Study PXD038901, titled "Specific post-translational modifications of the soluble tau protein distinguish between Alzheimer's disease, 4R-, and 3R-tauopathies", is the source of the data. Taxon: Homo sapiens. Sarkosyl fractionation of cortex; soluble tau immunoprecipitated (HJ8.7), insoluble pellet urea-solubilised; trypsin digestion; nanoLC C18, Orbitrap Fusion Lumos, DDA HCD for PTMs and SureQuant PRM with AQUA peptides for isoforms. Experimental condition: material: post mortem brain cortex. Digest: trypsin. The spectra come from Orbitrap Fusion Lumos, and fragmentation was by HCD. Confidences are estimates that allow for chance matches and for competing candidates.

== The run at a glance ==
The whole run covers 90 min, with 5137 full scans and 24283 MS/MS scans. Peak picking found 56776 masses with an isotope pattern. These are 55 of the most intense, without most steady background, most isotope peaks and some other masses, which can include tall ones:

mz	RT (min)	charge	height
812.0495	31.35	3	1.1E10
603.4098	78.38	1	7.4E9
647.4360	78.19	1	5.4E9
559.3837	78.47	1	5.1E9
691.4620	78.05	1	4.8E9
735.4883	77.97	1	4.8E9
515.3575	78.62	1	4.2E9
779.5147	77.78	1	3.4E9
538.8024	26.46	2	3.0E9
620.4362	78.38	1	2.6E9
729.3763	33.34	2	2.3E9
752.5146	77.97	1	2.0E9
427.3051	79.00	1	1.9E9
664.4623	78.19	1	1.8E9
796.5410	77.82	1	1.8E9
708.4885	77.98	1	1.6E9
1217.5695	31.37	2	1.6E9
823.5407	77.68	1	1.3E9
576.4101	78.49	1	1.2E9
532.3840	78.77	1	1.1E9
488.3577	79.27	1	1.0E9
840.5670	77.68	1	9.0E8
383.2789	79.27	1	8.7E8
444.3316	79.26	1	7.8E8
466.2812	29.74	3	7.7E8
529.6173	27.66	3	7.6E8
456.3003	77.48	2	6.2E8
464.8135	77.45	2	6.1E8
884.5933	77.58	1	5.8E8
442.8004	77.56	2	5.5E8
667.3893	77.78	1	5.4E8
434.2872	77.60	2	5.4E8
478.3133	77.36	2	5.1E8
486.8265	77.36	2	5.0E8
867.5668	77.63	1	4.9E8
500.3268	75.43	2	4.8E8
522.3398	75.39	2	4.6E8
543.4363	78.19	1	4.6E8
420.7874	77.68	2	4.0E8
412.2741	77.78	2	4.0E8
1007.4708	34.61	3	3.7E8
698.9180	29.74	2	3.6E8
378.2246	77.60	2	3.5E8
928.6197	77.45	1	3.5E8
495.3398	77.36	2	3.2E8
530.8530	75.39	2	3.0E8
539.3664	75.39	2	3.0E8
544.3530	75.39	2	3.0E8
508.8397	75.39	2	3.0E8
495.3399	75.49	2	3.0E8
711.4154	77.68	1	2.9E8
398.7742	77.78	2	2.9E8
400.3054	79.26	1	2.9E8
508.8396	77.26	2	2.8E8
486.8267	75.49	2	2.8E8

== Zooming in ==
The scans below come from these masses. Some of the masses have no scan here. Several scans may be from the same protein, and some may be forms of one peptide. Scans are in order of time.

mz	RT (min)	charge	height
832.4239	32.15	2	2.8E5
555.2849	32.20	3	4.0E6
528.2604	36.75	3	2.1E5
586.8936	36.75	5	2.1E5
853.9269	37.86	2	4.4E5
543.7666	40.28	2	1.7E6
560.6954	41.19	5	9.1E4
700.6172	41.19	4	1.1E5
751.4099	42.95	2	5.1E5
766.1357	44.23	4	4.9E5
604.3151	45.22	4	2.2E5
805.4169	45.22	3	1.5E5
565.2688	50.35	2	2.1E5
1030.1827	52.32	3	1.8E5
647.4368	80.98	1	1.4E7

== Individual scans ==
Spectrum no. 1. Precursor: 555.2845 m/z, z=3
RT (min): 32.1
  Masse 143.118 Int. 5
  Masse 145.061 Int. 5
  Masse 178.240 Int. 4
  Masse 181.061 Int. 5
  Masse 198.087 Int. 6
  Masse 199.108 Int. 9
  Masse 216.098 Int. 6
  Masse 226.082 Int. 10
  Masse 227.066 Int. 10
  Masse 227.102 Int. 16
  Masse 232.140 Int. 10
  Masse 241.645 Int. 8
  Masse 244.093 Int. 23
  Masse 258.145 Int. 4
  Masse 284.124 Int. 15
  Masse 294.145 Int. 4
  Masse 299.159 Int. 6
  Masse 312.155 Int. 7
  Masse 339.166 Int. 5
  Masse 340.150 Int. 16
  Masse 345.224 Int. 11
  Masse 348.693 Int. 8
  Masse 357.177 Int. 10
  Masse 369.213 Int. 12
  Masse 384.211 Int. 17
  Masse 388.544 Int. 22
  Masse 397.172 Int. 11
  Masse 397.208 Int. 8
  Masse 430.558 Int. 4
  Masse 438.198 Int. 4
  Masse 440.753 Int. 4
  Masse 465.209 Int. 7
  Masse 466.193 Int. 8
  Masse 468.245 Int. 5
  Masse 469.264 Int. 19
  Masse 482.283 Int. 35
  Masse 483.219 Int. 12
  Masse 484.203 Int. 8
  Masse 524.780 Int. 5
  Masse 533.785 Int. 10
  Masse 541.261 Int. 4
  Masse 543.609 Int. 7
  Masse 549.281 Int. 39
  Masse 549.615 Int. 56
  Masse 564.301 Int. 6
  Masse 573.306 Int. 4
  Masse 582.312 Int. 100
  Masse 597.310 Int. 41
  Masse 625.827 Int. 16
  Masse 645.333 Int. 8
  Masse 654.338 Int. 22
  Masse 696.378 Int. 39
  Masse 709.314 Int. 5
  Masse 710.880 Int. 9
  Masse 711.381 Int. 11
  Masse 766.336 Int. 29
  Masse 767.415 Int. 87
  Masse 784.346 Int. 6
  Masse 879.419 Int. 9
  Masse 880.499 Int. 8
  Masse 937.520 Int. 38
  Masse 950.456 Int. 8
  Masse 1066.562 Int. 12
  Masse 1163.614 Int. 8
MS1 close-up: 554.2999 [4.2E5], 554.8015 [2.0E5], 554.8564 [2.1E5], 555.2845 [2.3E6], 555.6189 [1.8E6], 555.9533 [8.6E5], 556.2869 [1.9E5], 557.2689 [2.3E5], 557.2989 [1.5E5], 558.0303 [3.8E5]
Fragment matches: 145.061 = internal GS, 199.108 = internal PE-CO, 216.098 = a(2), 226.082 = b(2)-H2O, 227.066 = b(2)-NH3, 227.102 = internal PE, 232.140 = y(2), 241.645 = y(4)²⁺, 244.093 = b(2), 258.145 = internal LGS, 284.124 = internal PEG, 299.159 = y(5)²⁺, 339.166 = b(3)-H2O, 340.150 = b(3)-NH3, 345.224 = y(3), 348.693 = y(6)²⁺, 357.177 = b(3), 384.211 = y(7)²⁺, 397.172 = b(4)-NH3, 397.208 = internal PEGI, 440.753 = y(8)²⁺, 468.245 = internal PEGIA, 469.264 = y(9)²⁺, 482.283 = y(4), 483.219 = b(5)-H2O, 484.203 = b(5)-NH3, 524.780 = y(10)-H2O²⁺, 533.785 = y(10)²⁺, 549.281 = precursor-H2O³⁺, 549.615 = precursor-H2O³⁺ 13C, 573.306 = y(11)-H2O²⁺, 582.312 = y(11)²⁺, 597.310 = y(5), 625.827 = y(12)²⁺, 645.333 = y(13)-H2O²⁺, 654.338 = y(13)²⁺, 696.378 = y(6), 709.314 = b(7)-H2O, 710.880 = y(14)²⁺, 711.381 = y(14)²⁺ 13C, 766.336 = b(8)-H2O, 767.415 = y(7), 784.346 = b(8), 879.419 = b(9)-H2O, 880.499 = y(8), 937.520 = y(9), 950.456 = b(10)-H2O, 1066.562 = y(10), 1163.614 = y(11)
Peptide call: QDLGSPEGIAVDHLGR
Match confidence: 99%
From: Nidogen-1 (NID1, P14543)

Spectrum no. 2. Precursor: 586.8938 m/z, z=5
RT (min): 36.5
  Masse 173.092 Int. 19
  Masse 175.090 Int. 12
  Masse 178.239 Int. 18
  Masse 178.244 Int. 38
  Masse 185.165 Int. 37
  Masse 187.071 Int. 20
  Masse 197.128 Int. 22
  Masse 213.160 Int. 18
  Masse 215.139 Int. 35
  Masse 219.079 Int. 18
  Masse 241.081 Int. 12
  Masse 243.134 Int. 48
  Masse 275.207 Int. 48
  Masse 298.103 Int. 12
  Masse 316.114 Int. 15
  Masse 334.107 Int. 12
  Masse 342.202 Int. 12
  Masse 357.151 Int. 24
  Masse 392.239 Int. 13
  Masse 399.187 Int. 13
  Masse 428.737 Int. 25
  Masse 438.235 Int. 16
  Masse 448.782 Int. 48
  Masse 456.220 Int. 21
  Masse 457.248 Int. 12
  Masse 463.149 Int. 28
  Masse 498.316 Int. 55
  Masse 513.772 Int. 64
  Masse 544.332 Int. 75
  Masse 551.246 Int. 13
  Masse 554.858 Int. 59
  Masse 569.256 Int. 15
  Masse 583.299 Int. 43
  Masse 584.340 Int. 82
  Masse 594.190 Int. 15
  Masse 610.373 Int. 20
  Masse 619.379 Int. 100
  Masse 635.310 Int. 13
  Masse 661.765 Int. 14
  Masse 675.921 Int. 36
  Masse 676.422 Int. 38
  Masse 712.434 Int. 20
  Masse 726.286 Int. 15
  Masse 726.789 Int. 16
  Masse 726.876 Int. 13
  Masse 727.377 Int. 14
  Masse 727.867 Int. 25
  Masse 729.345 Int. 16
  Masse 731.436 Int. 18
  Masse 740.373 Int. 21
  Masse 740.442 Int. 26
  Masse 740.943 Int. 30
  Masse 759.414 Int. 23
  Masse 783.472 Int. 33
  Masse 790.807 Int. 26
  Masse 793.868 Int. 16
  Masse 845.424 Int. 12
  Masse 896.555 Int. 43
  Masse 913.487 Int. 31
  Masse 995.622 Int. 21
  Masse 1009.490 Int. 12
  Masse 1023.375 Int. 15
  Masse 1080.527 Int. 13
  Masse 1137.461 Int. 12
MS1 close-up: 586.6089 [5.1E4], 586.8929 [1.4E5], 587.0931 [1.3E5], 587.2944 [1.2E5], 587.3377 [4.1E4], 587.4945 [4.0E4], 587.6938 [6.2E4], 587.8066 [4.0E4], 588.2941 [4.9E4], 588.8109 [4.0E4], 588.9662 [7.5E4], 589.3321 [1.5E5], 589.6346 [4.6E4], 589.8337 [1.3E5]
Fragment matches: 185.165 = internal IV-CO, 187.071 = internal EG, 213.160 = internal IV, 215.139 = internal EI-CO, 219.079 = b(2), 243.134 = internal EI, 275.207 = y(2), 298.103 = internal EGE-H2O, 316.114 = internal EGE, 334.107 = b(3), 342.202 = internal EIV, 392.239 = y(7)²⁺, 438.235 = internal KPPD, 448.782 = y(8)²⁺, 463.149 = b(4), 498.316 = y(9)²⁺, 554.858 = y(10)²⁺, 584.340 = y(5), 594.190 = b(5), 610.373 = y(11)-H2O²⁺, 619.379 = y(11)²⁺, 661.765 = b(12)²⁺, 675.921 = y(12)²⁺, 676.422 = y(12)²⁺ 13C, 712.434 = y(6), 726.286 = b(13)²⁺, 726.789 = b(13)²⁺ 13C, 731.436 = y(13)-H2O²⁺, 740.442 = y(13)²⁺, 740.943 = y(13)²⁺ 13C, 783.472 = y(7), 790.807 = b(14)²⁺, 896.555 = y(8), 995.622 = y(9), 1023.375 = b(9)
Peptide call: AM(ox)DEMN(deam)GKEIEGEEIEIVLAKPPDKK
Match confidence: 90%
From: Heterogeneous nuclear ribonucleoprotein R (HNRNPR, O43390)

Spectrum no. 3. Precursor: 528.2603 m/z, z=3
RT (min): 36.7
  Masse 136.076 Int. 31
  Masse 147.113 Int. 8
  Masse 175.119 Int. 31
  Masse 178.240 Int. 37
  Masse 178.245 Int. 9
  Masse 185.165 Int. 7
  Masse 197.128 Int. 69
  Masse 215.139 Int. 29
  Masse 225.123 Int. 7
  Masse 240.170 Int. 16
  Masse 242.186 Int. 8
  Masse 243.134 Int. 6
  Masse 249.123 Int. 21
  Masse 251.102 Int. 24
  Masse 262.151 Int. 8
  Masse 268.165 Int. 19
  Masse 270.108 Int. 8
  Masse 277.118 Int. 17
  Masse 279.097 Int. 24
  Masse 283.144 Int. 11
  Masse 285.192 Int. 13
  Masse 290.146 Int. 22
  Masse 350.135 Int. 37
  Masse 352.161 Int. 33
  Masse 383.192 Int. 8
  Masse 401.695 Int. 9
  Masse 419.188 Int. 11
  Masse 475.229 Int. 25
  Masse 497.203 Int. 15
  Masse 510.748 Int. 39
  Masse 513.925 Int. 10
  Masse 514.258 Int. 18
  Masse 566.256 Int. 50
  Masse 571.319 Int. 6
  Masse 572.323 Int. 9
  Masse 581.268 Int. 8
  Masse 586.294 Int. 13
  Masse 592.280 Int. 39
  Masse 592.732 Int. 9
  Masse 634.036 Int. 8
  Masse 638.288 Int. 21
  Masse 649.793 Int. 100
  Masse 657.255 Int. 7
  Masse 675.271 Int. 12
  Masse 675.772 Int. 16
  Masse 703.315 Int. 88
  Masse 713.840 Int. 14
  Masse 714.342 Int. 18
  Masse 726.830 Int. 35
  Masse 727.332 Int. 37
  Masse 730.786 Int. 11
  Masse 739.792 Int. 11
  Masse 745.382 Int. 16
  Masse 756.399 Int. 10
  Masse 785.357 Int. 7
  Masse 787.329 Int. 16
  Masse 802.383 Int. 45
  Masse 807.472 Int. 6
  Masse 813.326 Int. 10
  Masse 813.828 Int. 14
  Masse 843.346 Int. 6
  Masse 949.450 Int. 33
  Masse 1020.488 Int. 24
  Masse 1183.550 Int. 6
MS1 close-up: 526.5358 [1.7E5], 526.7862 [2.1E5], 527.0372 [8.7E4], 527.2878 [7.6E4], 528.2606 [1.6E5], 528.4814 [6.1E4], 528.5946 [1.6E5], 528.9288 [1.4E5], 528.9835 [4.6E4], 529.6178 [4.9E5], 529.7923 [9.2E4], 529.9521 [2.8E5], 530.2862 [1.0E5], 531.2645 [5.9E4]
Fragment matches: 136.076 = immonium Y, 175.119 = y(1), 249.123 = internal FE-CO, 251.102 = internal DY-CO, 268.165 = b(2)-NH3, 277.118 = internal FE, 279.097 = internal DY, 285.192 = b(2), 290.146 = y(2), 350.135 = internal DYA, 352.161 = y(5)²⁺, 383.192 = b(3)-NH3, 401.695 = y(6)²⁺, 419.188 = y(3), 475.229 = y(7)²⁺, 497.203 = internal DYAF, 510.748 = y(8)²⁺, 566.256 = y(4), 592.280 = y(9)²⁺, 649.793 = y(10)²⁺, 703.315 = y(5), 713.840 = y(11)²⁺, 714.342 = y(11)²⁺ 13C, 785.357 = y(6)-NH3, 802.383 = y(6), 949.450 = y(7), 1020.488 = y(8), 1183.550 = y(9)
Peptide call: (carb)-LKDYAFVHFEDR
Match confidence: 60%
Other candidates: LK(carb)DYAFVHFEDR 30%
From: Heterogeneous nuclear ribonucleoprotein R (HNRNPR, O43390)

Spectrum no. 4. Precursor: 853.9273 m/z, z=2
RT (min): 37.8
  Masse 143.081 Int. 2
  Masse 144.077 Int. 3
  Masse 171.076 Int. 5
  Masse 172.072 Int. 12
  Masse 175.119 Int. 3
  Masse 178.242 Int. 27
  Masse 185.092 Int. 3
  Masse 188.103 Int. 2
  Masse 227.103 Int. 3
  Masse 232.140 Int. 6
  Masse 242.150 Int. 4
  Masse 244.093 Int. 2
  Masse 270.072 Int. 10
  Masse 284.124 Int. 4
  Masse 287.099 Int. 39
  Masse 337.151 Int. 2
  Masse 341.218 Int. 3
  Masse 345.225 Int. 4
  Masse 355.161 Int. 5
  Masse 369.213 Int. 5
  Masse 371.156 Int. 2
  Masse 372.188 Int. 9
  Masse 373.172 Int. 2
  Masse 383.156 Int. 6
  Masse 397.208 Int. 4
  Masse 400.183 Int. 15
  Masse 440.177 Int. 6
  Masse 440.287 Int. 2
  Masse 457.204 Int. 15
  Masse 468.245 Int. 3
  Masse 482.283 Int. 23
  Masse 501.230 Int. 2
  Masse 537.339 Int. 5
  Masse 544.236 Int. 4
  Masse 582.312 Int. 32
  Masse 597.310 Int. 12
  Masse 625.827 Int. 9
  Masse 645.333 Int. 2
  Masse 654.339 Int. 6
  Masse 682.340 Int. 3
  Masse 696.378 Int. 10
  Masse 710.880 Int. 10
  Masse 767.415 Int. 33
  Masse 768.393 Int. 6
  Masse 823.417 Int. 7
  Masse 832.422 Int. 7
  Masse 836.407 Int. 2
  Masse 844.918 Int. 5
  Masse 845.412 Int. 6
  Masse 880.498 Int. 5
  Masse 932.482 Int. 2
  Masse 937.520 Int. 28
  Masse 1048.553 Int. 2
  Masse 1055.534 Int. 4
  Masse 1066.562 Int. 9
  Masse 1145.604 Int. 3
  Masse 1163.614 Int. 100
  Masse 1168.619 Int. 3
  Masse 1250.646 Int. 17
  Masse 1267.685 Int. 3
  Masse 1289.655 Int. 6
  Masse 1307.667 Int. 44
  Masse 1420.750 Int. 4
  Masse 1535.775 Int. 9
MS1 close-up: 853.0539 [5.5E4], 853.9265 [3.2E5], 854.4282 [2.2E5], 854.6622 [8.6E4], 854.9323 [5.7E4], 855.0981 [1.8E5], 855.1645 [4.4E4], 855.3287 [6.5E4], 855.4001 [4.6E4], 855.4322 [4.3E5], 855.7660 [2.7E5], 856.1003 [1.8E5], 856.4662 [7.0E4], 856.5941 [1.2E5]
Compared with scan 1, the neutral mass is about 43.01 Da heavier. Recurring here: that scan's y(8), y(9), y(10), y(11), y(11)²⁺, y(12)²⁺, y(13)²⁺ and y(14)²⁺. Shifted by that mass: that scan's b(2) to 287.099, b(3) to 400.183.
Fragment matches: 144.077 = a(1), 172.072 = b(1), 175.119 = y(1), 185.092 = internal SP, 227.103 = internal PE, 232.140 = y(2), 242.150 = internal GIA, 270.072 = b(2)-NH3, 284.124 = internal PEG, 287.099 = b(2), 341.218 = internal GIAV, 345.225 = y(3), 371.156 = internal GSPE, 372.188 = a(3), 373.172 = internal DLGS, 383.156 = b(3)-NH3, 397.208 = internal PEGI, 400.183 = b(3), 440.177 = b(4)-NH3, 457.204 = b(4), 468.245 = internal PEGIA, 482.283 = y(4), 544.236 = b(5), 582.312 = y(11)²⁺, 597.310 = y(5), 625.827 = y(12)²⁺, 645.333 = y(13)-H2O²⁺, 654.339 = y(13)²⁺, 696.378 = y(6), 710.880 = y(14)²⁺, 767.415 = y(7), 768.393 = y(15)²⁺, 844.918 = precursor-H2O²⁺, 845.412 = precursor-NH3²⁺, 880.498 = y(8), 937.520 = y(9), 1048.553 = y(10)-H2O, 1066.562 = y(10), 1145.604 = y(11)-H2O, 1163.614 = y(11), 1250.646 = y(12), 1289.655 = y(13)-H2O, 1307.667 = y(13), 1420.750 = y(14), 1535.775 = y(15)
Peptide call: (carb)-QDLGSPEGIAVDHLGR
Match confidence: 90%
From: Nidogen-1 (NID1, P14543)

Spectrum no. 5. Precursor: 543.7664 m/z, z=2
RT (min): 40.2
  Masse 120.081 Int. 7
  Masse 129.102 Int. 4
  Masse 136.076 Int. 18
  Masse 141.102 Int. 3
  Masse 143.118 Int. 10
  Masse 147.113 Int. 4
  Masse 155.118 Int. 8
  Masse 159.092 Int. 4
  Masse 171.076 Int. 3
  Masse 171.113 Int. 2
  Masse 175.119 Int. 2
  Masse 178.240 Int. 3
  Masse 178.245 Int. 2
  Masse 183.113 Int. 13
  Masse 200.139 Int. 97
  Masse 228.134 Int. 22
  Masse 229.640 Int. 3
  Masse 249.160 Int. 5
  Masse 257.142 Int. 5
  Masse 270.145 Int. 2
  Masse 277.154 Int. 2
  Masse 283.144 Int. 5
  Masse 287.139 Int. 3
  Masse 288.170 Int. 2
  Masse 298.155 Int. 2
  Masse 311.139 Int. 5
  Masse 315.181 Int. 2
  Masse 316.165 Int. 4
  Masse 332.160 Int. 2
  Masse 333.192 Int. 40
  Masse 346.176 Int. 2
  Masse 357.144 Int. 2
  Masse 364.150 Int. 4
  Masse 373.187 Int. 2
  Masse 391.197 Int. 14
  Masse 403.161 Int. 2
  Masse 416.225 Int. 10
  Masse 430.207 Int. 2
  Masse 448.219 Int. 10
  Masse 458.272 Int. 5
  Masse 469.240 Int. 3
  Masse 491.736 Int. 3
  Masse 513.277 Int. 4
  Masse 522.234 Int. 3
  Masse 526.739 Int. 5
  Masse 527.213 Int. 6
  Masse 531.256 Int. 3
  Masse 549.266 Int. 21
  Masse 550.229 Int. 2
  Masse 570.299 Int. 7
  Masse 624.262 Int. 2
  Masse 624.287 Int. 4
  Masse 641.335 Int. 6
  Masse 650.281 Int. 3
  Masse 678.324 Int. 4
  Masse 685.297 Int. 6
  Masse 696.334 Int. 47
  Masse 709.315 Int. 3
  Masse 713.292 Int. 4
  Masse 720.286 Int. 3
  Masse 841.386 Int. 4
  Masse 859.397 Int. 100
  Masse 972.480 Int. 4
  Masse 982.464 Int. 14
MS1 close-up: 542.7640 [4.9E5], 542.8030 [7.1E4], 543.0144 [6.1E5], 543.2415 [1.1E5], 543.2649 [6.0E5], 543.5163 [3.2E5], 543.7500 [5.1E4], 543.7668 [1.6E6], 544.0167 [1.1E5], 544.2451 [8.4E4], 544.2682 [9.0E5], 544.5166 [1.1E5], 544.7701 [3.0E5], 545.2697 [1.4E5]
Fragment matches: 120.081 = immonium F, 129.102 = y(1)-H2O, 136.076 = immonium Y, 147.113 = y(1), 159.092 = immonium W, 200.139 = a(2), 228.134 = b(2), 249.160 = internal LY-CO, 277.154 = internal LY, 283.144 = internal YF-CO, 311.139 = internal YF, 315.181 = y(2)-H2O, 316.165 = y(2)-NH3, 333.192 = y(2), 364.150 = internal FTD, 373.187 = b(3)-H2O, 391.197 = b(3), 403.161 = internal TDW, 430.207 = y(6)²⁺, 448.219 = y(3), 527.213 = internal YFTD, 531.256 = y(4)-H2O, 549.266 = y(4), 550.229 = internal FTDW, 678.324 = y(5)-H2O, 696.334 = y(5), 841.386 = y(6)-H2O, 859.397 = y(6), 972.480 = y(7)
Peptide call: NLYFTDWK
Match confidence: 99%
From: Nidogen-1 (NID1, P14543)

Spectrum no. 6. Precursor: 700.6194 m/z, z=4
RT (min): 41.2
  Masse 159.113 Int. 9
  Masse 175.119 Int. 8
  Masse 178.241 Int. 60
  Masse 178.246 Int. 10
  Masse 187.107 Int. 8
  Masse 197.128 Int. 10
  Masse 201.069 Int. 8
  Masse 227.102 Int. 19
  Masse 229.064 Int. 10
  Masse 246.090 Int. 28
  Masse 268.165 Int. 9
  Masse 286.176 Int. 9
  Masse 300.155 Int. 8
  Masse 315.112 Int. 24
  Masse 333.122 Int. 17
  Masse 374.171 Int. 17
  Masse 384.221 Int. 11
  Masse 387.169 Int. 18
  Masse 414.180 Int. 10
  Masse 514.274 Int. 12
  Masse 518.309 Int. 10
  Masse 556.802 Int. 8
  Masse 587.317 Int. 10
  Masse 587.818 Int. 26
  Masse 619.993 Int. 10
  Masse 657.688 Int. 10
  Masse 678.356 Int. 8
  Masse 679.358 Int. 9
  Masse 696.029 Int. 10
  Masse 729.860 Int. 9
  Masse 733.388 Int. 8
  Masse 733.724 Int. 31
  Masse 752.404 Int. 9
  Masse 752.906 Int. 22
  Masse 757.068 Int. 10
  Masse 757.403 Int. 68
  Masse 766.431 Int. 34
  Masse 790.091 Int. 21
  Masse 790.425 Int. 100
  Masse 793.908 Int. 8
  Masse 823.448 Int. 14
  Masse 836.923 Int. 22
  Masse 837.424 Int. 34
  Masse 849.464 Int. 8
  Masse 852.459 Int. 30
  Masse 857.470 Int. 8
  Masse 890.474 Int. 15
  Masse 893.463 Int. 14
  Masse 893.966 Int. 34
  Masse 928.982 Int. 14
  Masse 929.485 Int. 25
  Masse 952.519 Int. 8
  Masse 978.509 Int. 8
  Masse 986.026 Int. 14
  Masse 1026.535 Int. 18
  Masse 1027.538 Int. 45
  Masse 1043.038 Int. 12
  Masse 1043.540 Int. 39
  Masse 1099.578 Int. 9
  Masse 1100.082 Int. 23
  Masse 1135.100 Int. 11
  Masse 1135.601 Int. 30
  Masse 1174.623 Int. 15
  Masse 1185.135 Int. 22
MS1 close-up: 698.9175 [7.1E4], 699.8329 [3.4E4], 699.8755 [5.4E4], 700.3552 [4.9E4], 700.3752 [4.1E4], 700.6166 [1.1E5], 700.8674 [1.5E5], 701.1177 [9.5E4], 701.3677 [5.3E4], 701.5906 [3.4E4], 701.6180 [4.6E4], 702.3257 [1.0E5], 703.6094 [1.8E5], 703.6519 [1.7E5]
Fragment matches: 175.119 = y(1), 229.064 = b(2)-NH3, 246.090 = b(2), 268.165 = internal SVV-H2O, 286.176 = internal SVV, 300.155 = internal ALD, 315.112 = b(3)-H2O, 333.122 = b(3), 414.180 = b(4)-H2O, 556.802 = y(9)²⁺, 733.388 = y(19)³⁺, 757.068 = y(20)³⁺, 766.431 = y(6), 790.091 = y(21)³⁺, 836.923 = y(14)²⁺, 837.424 = y(14)²⁺ 13C, 893.463 = y(15)²⁺, 928.982 = y(16)²⁺, 929.485 = y(16)²⁺ 13C, 1043.038 = y(18)²⁺, 1099.578 = y(19)²⁺, 1135.100 = y(20)²⁺
Peptide call: MNSVVALDLAISKETDAFQPHKQTR
Match confidence: 99%
From: Nidogen-1 (NID1, P14543)

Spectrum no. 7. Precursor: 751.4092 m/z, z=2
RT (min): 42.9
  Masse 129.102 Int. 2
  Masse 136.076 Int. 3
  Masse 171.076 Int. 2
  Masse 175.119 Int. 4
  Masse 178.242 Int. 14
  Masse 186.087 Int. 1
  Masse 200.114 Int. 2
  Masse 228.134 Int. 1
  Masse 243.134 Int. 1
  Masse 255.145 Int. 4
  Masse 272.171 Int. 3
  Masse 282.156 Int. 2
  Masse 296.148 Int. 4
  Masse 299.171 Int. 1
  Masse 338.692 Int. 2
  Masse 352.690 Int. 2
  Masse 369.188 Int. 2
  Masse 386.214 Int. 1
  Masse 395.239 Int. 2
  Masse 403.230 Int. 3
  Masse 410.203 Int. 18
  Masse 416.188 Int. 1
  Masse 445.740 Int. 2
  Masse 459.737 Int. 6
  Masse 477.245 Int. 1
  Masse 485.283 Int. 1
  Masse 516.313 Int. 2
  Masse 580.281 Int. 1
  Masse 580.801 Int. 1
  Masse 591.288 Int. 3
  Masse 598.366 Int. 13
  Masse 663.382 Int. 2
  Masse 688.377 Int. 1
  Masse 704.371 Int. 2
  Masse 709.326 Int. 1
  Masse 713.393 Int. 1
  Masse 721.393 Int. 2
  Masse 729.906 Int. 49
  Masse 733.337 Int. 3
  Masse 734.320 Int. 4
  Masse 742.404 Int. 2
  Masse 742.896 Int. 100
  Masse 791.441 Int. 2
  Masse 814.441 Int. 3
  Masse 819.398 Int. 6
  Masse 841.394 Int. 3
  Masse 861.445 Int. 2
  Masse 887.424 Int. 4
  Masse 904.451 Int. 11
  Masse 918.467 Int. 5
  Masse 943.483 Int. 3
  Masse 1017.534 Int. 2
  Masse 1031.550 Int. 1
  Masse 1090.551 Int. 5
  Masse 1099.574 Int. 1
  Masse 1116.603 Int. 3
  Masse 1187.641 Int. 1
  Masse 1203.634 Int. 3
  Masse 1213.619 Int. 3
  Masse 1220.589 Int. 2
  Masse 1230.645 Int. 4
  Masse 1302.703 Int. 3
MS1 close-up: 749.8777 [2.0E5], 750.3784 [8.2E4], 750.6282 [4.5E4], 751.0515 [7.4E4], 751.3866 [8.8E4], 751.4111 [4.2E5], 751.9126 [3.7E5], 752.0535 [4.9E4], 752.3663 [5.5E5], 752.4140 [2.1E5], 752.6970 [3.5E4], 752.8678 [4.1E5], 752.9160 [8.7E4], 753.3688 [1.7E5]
Fragment matches: 175.119 = y(1), 200.114 = b(1), 255.145 = y(2)-NH3, 272.171 = y(2), 282.156 = b(2)-NH3, 369.188 = y(3)-NH3, 386.214 = y(3), 395.239 = b(3)-NH3, 485.283 = y(4), 598.366 = y(5), 688.377 = b(5), 713.393 = y(6), 742.404 = precursor-H2O²⁺, 742.896 = precursor-NH3²⁺, 814.441 = y(7), 887.424 = b(7)-NH3, 904.451 = b(7), 943.483 = y(8), 1017.534 = b(8), 1090.551 = y(9), 1099.574 = b(9)-NH3, 1116.603 = b(9), 1203.634 = y(10), 1213.619 = b(10)-NH3, 1230.645 = b(10), 1302.703 = y(11)
Peptide call: (carb)-RVLFETDLVNPR
Match confidence: 85%
From: Nidogen-1 (NID1, P14543)

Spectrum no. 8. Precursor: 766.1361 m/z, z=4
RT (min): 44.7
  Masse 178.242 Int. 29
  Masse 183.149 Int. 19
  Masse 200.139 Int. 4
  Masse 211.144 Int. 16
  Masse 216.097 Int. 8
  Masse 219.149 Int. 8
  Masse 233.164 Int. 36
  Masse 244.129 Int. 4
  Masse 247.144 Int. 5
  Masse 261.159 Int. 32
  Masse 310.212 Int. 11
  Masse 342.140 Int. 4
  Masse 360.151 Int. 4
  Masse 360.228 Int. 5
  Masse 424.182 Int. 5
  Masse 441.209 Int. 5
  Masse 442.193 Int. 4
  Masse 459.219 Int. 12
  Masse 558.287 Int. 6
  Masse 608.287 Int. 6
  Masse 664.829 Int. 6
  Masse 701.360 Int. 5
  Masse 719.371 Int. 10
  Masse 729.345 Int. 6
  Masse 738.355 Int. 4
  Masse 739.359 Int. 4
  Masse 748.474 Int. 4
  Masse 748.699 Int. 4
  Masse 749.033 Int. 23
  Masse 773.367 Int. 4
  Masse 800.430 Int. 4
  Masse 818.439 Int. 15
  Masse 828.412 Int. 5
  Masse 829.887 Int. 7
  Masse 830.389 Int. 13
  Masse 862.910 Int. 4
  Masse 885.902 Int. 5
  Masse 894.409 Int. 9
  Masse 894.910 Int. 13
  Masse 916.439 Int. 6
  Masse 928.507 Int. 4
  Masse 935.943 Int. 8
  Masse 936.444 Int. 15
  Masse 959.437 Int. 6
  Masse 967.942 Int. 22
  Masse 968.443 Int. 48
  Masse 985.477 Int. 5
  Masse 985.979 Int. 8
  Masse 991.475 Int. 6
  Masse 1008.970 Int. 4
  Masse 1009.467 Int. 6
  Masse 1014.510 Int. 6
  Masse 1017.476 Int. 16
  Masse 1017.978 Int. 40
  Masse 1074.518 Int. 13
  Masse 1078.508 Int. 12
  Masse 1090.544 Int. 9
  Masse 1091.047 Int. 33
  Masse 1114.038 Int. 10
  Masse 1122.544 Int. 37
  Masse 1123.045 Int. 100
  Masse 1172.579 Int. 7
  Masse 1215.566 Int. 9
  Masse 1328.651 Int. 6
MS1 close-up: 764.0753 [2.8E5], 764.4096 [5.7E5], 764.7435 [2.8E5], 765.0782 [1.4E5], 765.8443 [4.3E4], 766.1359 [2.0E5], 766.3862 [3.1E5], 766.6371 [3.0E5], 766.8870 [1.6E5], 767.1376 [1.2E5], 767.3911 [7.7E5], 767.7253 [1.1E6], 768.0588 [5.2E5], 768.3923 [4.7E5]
Fragment matches: 233.164 = a(2), 244.129 = internal VGS, 261.159 = b(2), 310.212 = internal VPI, 360.151 = internal GSSQ, 360.228 = b(3), 608.287 = y(10)²⁺, 664.829 = y(11)²⁺, 701.360 = b(7)-H2O, 719.371 = b(7), 729.345 = y(6), 748.699 = y(19)³⁺, 800.430 = b(8)-H2O, 818.439 = b(8), 828.412 = y(7), 829.887 = y(14)²⁺, 830.389 = y(14)²⁺ 13C, 885.902 = y(15)-NH3²⁺, 894.409 = y(15)²⁺, 894.910 = y(15)²⁺ 13C, 935.943 = y(16)-CH4SO²⁺, 936.444 = y(16)-CH4SO²⁺ 13C, 959.437 = y(16)-NH3²⁺, 967.942 = y(16)²⁺, 968.443 = y(16)²⁺ 13C, 985.477 = y(17)-CH4SO²⁺, 985.979 = y(17)-CH4SO²⁺ 13C, 991.475 = y(8), 1008.970 = y(17)-NH3²⁺, 1009.467 = y(17)-NH3²⁺ 13C, 1014.510 = y(9)-CH4SO, 1017.476 = y(17)²⁺, 1078.508 = y(9), 1090.544 = y(19)-CH4SO²⁺, 1114.038 = y(19)-NH3²⁺, 1122.544 = y(19)²⁺, 1215.566 = y(10), 1328.651 = y(11)
Peptide call: IFVGSSQVPIVFENTDLHSYVVM(ox)NHGR
Match confidence: 99%
From: Nidogen-1 (NID1, P14543)

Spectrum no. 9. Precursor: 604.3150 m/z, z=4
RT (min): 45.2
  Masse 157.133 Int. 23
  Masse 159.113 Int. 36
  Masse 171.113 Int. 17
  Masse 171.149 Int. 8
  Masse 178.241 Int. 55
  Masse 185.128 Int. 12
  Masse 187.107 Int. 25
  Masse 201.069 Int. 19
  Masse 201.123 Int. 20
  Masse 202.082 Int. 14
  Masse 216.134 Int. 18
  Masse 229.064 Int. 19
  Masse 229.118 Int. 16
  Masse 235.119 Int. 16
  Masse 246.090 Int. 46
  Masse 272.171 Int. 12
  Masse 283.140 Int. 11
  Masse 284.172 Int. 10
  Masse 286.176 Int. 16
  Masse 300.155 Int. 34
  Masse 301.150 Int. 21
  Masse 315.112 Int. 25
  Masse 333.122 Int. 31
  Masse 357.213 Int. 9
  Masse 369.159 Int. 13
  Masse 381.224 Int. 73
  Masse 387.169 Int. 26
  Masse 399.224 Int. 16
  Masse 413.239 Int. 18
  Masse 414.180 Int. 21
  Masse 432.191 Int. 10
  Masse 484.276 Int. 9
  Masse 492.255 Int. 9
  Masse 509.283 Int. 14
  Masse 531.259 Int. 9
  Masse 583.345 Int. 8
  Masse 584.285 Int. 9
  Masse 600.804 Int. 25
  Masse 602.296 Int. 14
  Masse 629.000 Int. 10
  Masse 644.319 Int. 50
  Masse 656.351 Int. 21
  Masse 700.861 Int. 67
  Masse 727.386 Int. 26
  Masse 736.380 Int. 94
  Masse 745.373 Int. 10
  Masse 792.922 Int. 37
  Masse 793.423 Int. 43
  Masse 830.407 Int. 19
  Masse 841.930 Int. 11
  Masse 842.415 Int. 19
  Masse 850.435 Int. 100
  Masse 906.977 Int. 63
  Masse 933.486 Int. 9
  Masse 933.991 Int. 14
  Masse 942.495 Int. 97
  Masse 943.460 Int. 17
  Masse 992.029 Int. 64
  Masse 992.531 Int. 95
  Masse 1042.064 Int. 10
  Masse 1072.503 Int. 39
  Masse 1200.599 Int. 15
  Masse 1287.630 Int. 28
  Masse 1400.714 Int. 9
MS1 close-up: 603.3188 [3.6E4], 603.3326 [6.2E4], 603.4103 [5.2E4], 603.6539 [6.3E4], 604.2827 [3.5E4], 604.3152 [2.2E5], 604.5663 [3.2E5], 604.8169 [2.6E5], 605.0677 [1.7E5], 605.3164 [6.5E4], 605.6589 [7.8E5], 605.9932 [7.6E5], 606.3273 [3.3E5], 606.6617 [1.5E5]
Relative to scan 6, this peptide measures about 385.22 Da lighter. The peaks in common include scan 6's b(2) and b(3). Shifted by that mass, divided by the ion's charge: that scan's y(14)²⁺ to 644.319 (y(11)²⁺ here), y(15)²⁺ to 700.861 (y(12)²⁺ here), y(16)²⁺ to 736.380 (y(13)²⁺ here), y(18)²⁺ to 850.435 (y(15)²⁺ here), y(19)²⁺ to 906.977 (y(16)²⁺ here).
Fragment matches: 157.133 = internal AL-CO, 159.113 = internal SV-CO, 171.113 = internal VA, 185.128 = internal AL, 187.107 = internal SV, 201.123 = internal IS, 202.082 = internal NS, 216.134 = internal SK, 229.064 = b(2)-NH3, 229.118 = internal LD, 235.119 = internal PH, 246.090 = b(2), 283.140 = internal NSV-H2O, 284.172 = y(2), 286.176 = internal SVV, 300.155 = internal ALD, 301.150 = internal NSV, 315.112 = b(3)-H2O, 333.122 = b(3), 357.213 = internal SVVA, 381.224 = y(3), 399.224 = internal VALD, 413.239 = internal ALDL, 414.180 = b(4)-H2O, 432.191 = b(4), 492.255 = y(4)-NH3, 509.283 = y(4), 531.259 = b(5), 584.285 = b(6)-H2O, 600.804 = y(10)²⁺, 602.296 = b(6), 644.319 = y(11)²⁺, 656.351 = y(5), 700.861 = y(12)²⁺, 727.386 = y(6), 736.380 = y(13)²⁺, 792.922 = y(14)²⁺, 793.423 = y(14)²⁺ 13C, 830.407 = b(8), 842.415 = y(7), 850.435 = y(15)²⁺, 906.977 = y(16)²⁺, 933.486 = y(17)-H2O²⁺, 933.991 = y(17)-H2O²⁺ 13C, 942.495 = y(17)²⁺, 943.460 = y(8), 992.029 = y(18)²⁺, 992.531 = y(18)²⁺ 13C, 1072.503 = y(9), 1200.599 = y(10), 1287.630 = y(11), 1400.714 = y(12)
Peptide call: MNSVVALDLAISKETDAFQPHK
Match confidence: 99%
From: Nidogen-1 (NID1, P14543)

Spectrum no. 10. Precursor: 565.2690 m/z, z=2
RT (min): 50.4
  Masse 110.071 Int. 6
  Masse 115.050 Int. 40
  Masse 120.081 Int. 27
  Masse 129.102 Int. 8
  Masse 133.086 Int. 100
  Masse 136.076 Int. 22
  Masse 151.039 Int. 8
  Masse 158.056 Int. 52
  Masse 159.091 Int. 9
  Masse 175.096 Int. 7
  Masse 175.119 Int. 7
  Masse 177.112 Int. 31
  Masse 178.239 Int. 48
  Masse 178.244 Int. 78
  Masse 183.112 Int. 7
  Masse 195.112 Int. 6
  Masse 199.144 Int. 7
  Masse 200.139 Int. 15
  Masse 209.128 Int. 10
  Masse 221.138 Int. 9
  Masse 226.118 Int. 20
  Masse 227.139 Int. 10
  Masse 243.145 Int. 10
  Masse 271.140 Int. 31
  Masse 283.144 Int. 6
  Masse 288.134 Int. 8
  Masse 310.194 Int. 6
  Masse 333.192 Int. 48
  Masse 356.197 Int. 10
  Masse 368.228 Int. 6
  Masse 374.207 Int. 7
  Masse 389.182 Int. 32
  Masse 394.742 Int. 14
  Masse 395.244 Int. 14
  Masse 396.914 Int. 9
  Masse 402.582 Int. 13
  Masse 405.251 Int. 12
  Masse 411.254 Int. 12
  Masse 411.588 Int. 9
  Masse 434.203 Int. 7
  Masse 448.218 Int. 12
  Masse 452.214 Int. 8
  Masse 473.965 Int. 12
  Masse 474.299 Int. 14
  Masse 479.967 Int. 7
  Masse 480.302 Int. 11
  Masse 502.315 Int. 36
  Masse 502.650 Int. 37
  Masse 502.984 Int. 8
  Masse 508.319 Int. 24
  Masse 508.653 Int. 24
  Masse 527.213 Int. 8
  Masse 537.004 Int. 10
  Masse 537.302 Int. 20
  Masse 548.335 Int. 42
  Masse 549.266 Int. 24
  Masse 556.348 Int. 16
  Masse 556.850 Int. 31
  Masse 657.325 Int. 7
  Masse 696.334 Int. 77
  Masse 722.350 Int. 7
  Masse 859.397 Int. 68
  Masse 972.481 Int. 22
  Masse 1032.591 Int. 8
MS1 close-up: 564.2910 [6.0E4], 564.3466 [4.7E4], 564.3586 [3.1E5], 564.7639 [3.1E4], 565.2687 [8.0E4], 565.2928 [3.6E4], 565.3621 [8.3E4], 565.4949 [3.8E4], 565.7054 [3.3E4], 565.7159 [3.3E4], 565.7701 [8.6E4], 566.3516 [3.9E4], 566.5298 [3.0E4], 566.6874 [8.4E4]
Against scan 5, the neutral mass is about 43.01 Da heavier. Shared peaks include scan 5's y(2), y(3), y(4), y(5), y(6) and y(7). Moved by the same mass: scan 5's b(2) to 271.140, b(3) to 434.203.
Fragment matches: 120.081 = immonium F, 129.102 = y(1)-H2O, 136.076 = immonium Y, 158.056 = b(1), 159.091 = immonium W, 243.145 = a(2), 271.140 = b(2), 333.192 = y(2), 434.203 = b(3), 448.218 = y(3), 527.213 = internal YFTD, 549.266 = y(4), 696.334 = y(5), 859.397 = y(6), 972.481 = y(7)
Peptide call: (carb)-NLYFTDWK
Match confidence: 90%
From: Nidogen-1 (NID1, P14543)

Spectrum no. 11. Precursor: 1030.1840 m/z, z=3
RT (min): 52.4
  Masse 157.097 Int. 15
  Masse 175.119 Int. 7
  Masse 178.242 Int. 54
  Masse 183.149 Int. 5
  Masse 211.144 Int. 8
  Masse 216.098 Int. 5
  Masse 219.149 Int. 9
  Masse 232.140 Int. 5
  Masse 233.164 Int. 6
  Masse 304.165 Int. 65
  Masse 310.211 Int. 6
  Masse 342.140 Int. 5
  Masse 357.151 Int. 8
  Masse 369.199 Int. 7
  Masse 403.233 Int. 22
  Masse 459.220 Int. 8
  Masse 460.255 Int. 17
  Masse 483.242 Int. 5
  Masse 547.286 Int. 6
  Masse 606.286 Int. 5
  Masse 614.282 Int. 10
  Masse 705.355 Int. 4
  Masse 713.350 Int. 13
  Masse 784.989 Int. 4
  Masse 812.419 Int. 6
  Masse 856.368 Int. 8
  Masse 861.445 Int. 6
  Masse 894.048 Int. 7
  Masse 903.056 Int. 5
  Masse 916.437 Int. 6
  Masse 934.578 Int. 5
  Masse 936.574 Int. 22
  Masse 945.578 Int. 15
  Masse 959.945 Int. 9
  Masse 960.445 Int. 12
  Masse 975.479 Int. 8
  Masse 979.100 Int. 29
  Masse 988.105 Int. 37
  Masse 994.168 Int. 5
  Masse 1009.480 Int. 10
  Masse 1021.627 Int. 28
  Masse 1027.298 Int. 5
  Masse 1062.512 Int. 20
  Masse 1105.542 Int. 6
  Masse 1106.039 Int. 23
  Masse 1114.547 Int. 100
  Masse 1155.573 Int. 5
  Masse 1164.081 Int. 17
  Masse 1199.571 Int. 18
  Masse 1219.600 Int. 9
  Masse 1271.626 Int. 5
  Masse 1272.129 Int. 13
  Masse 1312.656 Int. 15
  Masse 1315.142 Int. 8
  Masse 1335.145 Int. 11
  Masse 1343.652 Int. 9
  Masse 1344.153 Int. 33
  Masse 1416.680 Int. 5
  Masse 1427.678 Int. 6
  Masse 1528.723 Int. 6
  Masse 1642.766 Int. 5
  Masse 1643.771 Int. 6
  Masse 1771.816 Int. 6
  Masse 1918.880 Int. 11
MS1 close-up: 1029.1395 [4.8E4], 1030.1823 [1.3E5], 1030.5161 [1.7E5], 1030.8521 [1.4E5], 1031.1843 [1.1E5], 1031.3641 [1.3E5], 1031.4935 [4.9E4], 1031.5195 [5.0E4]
Fragment matches: 157.097 = b(1), 175.119 = y(1), 183.149 = internal PI-CO, 211.144 = internal PI, 216.098 = internal SQ, 232.140 = y(2), 304.165 = b(2), 310.211 = internal VPI, 369.199 = y(3), 403.233 = b(3), 460.255 = b(4), 483.242 = y(4), 547.286 = b(5), 614.282 = y(5), 713.350 = y(6), 812.419 = y(7), 861.445 = b(8), 959.945 = y(16)²⁺, 960.445 = y(16)²⁺ 13C, 975.479 = y(8), 1009.480 = y(17)²⁺, 1062.512 = y(9), 1105.542 = y(19)-H2O²⁺, 1106.039 = y(19)-NH3²⁺, 1114.547 = y(19)²⁺, 1155.573 = y(20)-NH3²⁺, 1164.081 = y(20)²⁺, 1199.571 = y(10), 1219.600 = y(21)-NH3²⁺, 1271.626 = y(22)²⁺, 1272.129 = y(22)²⁺ 13C, 1312.656 = y(11), 1315.142 = y(23)²⁺, 1335.145 = y(24)-NH3²⁺, 1343.652 = y(24)²⁺, 1427.678 = y(12), 1528.723 = y(13), 1642.766 = y(14), 1643.771 = y(14) 13C, 1771.816 = y(15), 1918.880 = y(16)
Peptide call: (carb)-IFVGSSQVPIVFENTDLHSYVVMNHGR
Match confidence: 90%
From: Nidogen-1 (NID1, P14543)

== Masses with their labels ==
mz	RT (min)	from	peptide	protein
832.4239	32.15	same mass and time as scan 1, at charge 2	QDLGSPEGIAVDHLGR	NID1
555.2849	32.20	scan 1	QDLGSPEGIAVDHLGR	NID1
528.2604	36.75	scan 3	(carb)-LKDYAFVHFEDR (site uncertain)	HNRNPR
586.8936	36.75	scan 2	AM(ox)DEMN(deam)GKEIEGEEIEIVLAKPPDKK	HNRNPR
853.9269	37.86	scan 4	(carb)-QDLGSPEGIAVDHLGR	NID1
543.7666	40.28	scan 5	NLYFTDWK	NID1
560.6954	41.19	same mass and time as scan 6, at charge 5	MNSVVALDLAISKETDAFQPHKQTR	NID1
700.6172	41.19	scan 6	MNSVVALDLAISKETDAFQPHKQTR	NID1
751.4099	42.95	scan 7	(carb)-RVLFETDLVNPR	NID1
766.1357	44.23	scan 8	IFVGSSQVPIVFENTDLHSYVVM(ox)NHGR	NID1
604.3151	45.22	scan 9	MNSVVALDLAISKETDAFQPHK	NID1
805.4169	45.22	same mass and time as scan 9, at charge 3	MNSVVALDLAISKETDAFQPHK	NID1
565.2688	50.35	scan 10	(carb)-NLYFTDWK	NID1
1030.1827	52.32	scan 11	(carb)-IFVGSSQVPIVFENTDLHSYVVMNHGR	NID1
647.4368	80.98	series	probably a PEG-type polymer or detergent, in a series with steps of C2H4O	-

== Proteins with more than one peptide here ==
- Scans 1, 4, 5, 6, 7, 8, 9, 10 and 11: 6 peptides of Nidogen-1 (NID1, P14543). These scans cover residues 442-468, 1018-1033, 1056-1067 and 1162-1194 of its 1247 residues.
- Scans 2 and 3: 2 peptides of Heterogeneous nuclear ribonucleoprotein R (HNRNPR, O43390). These scans cover residues 373-384 and 390-415 of its 633 residues.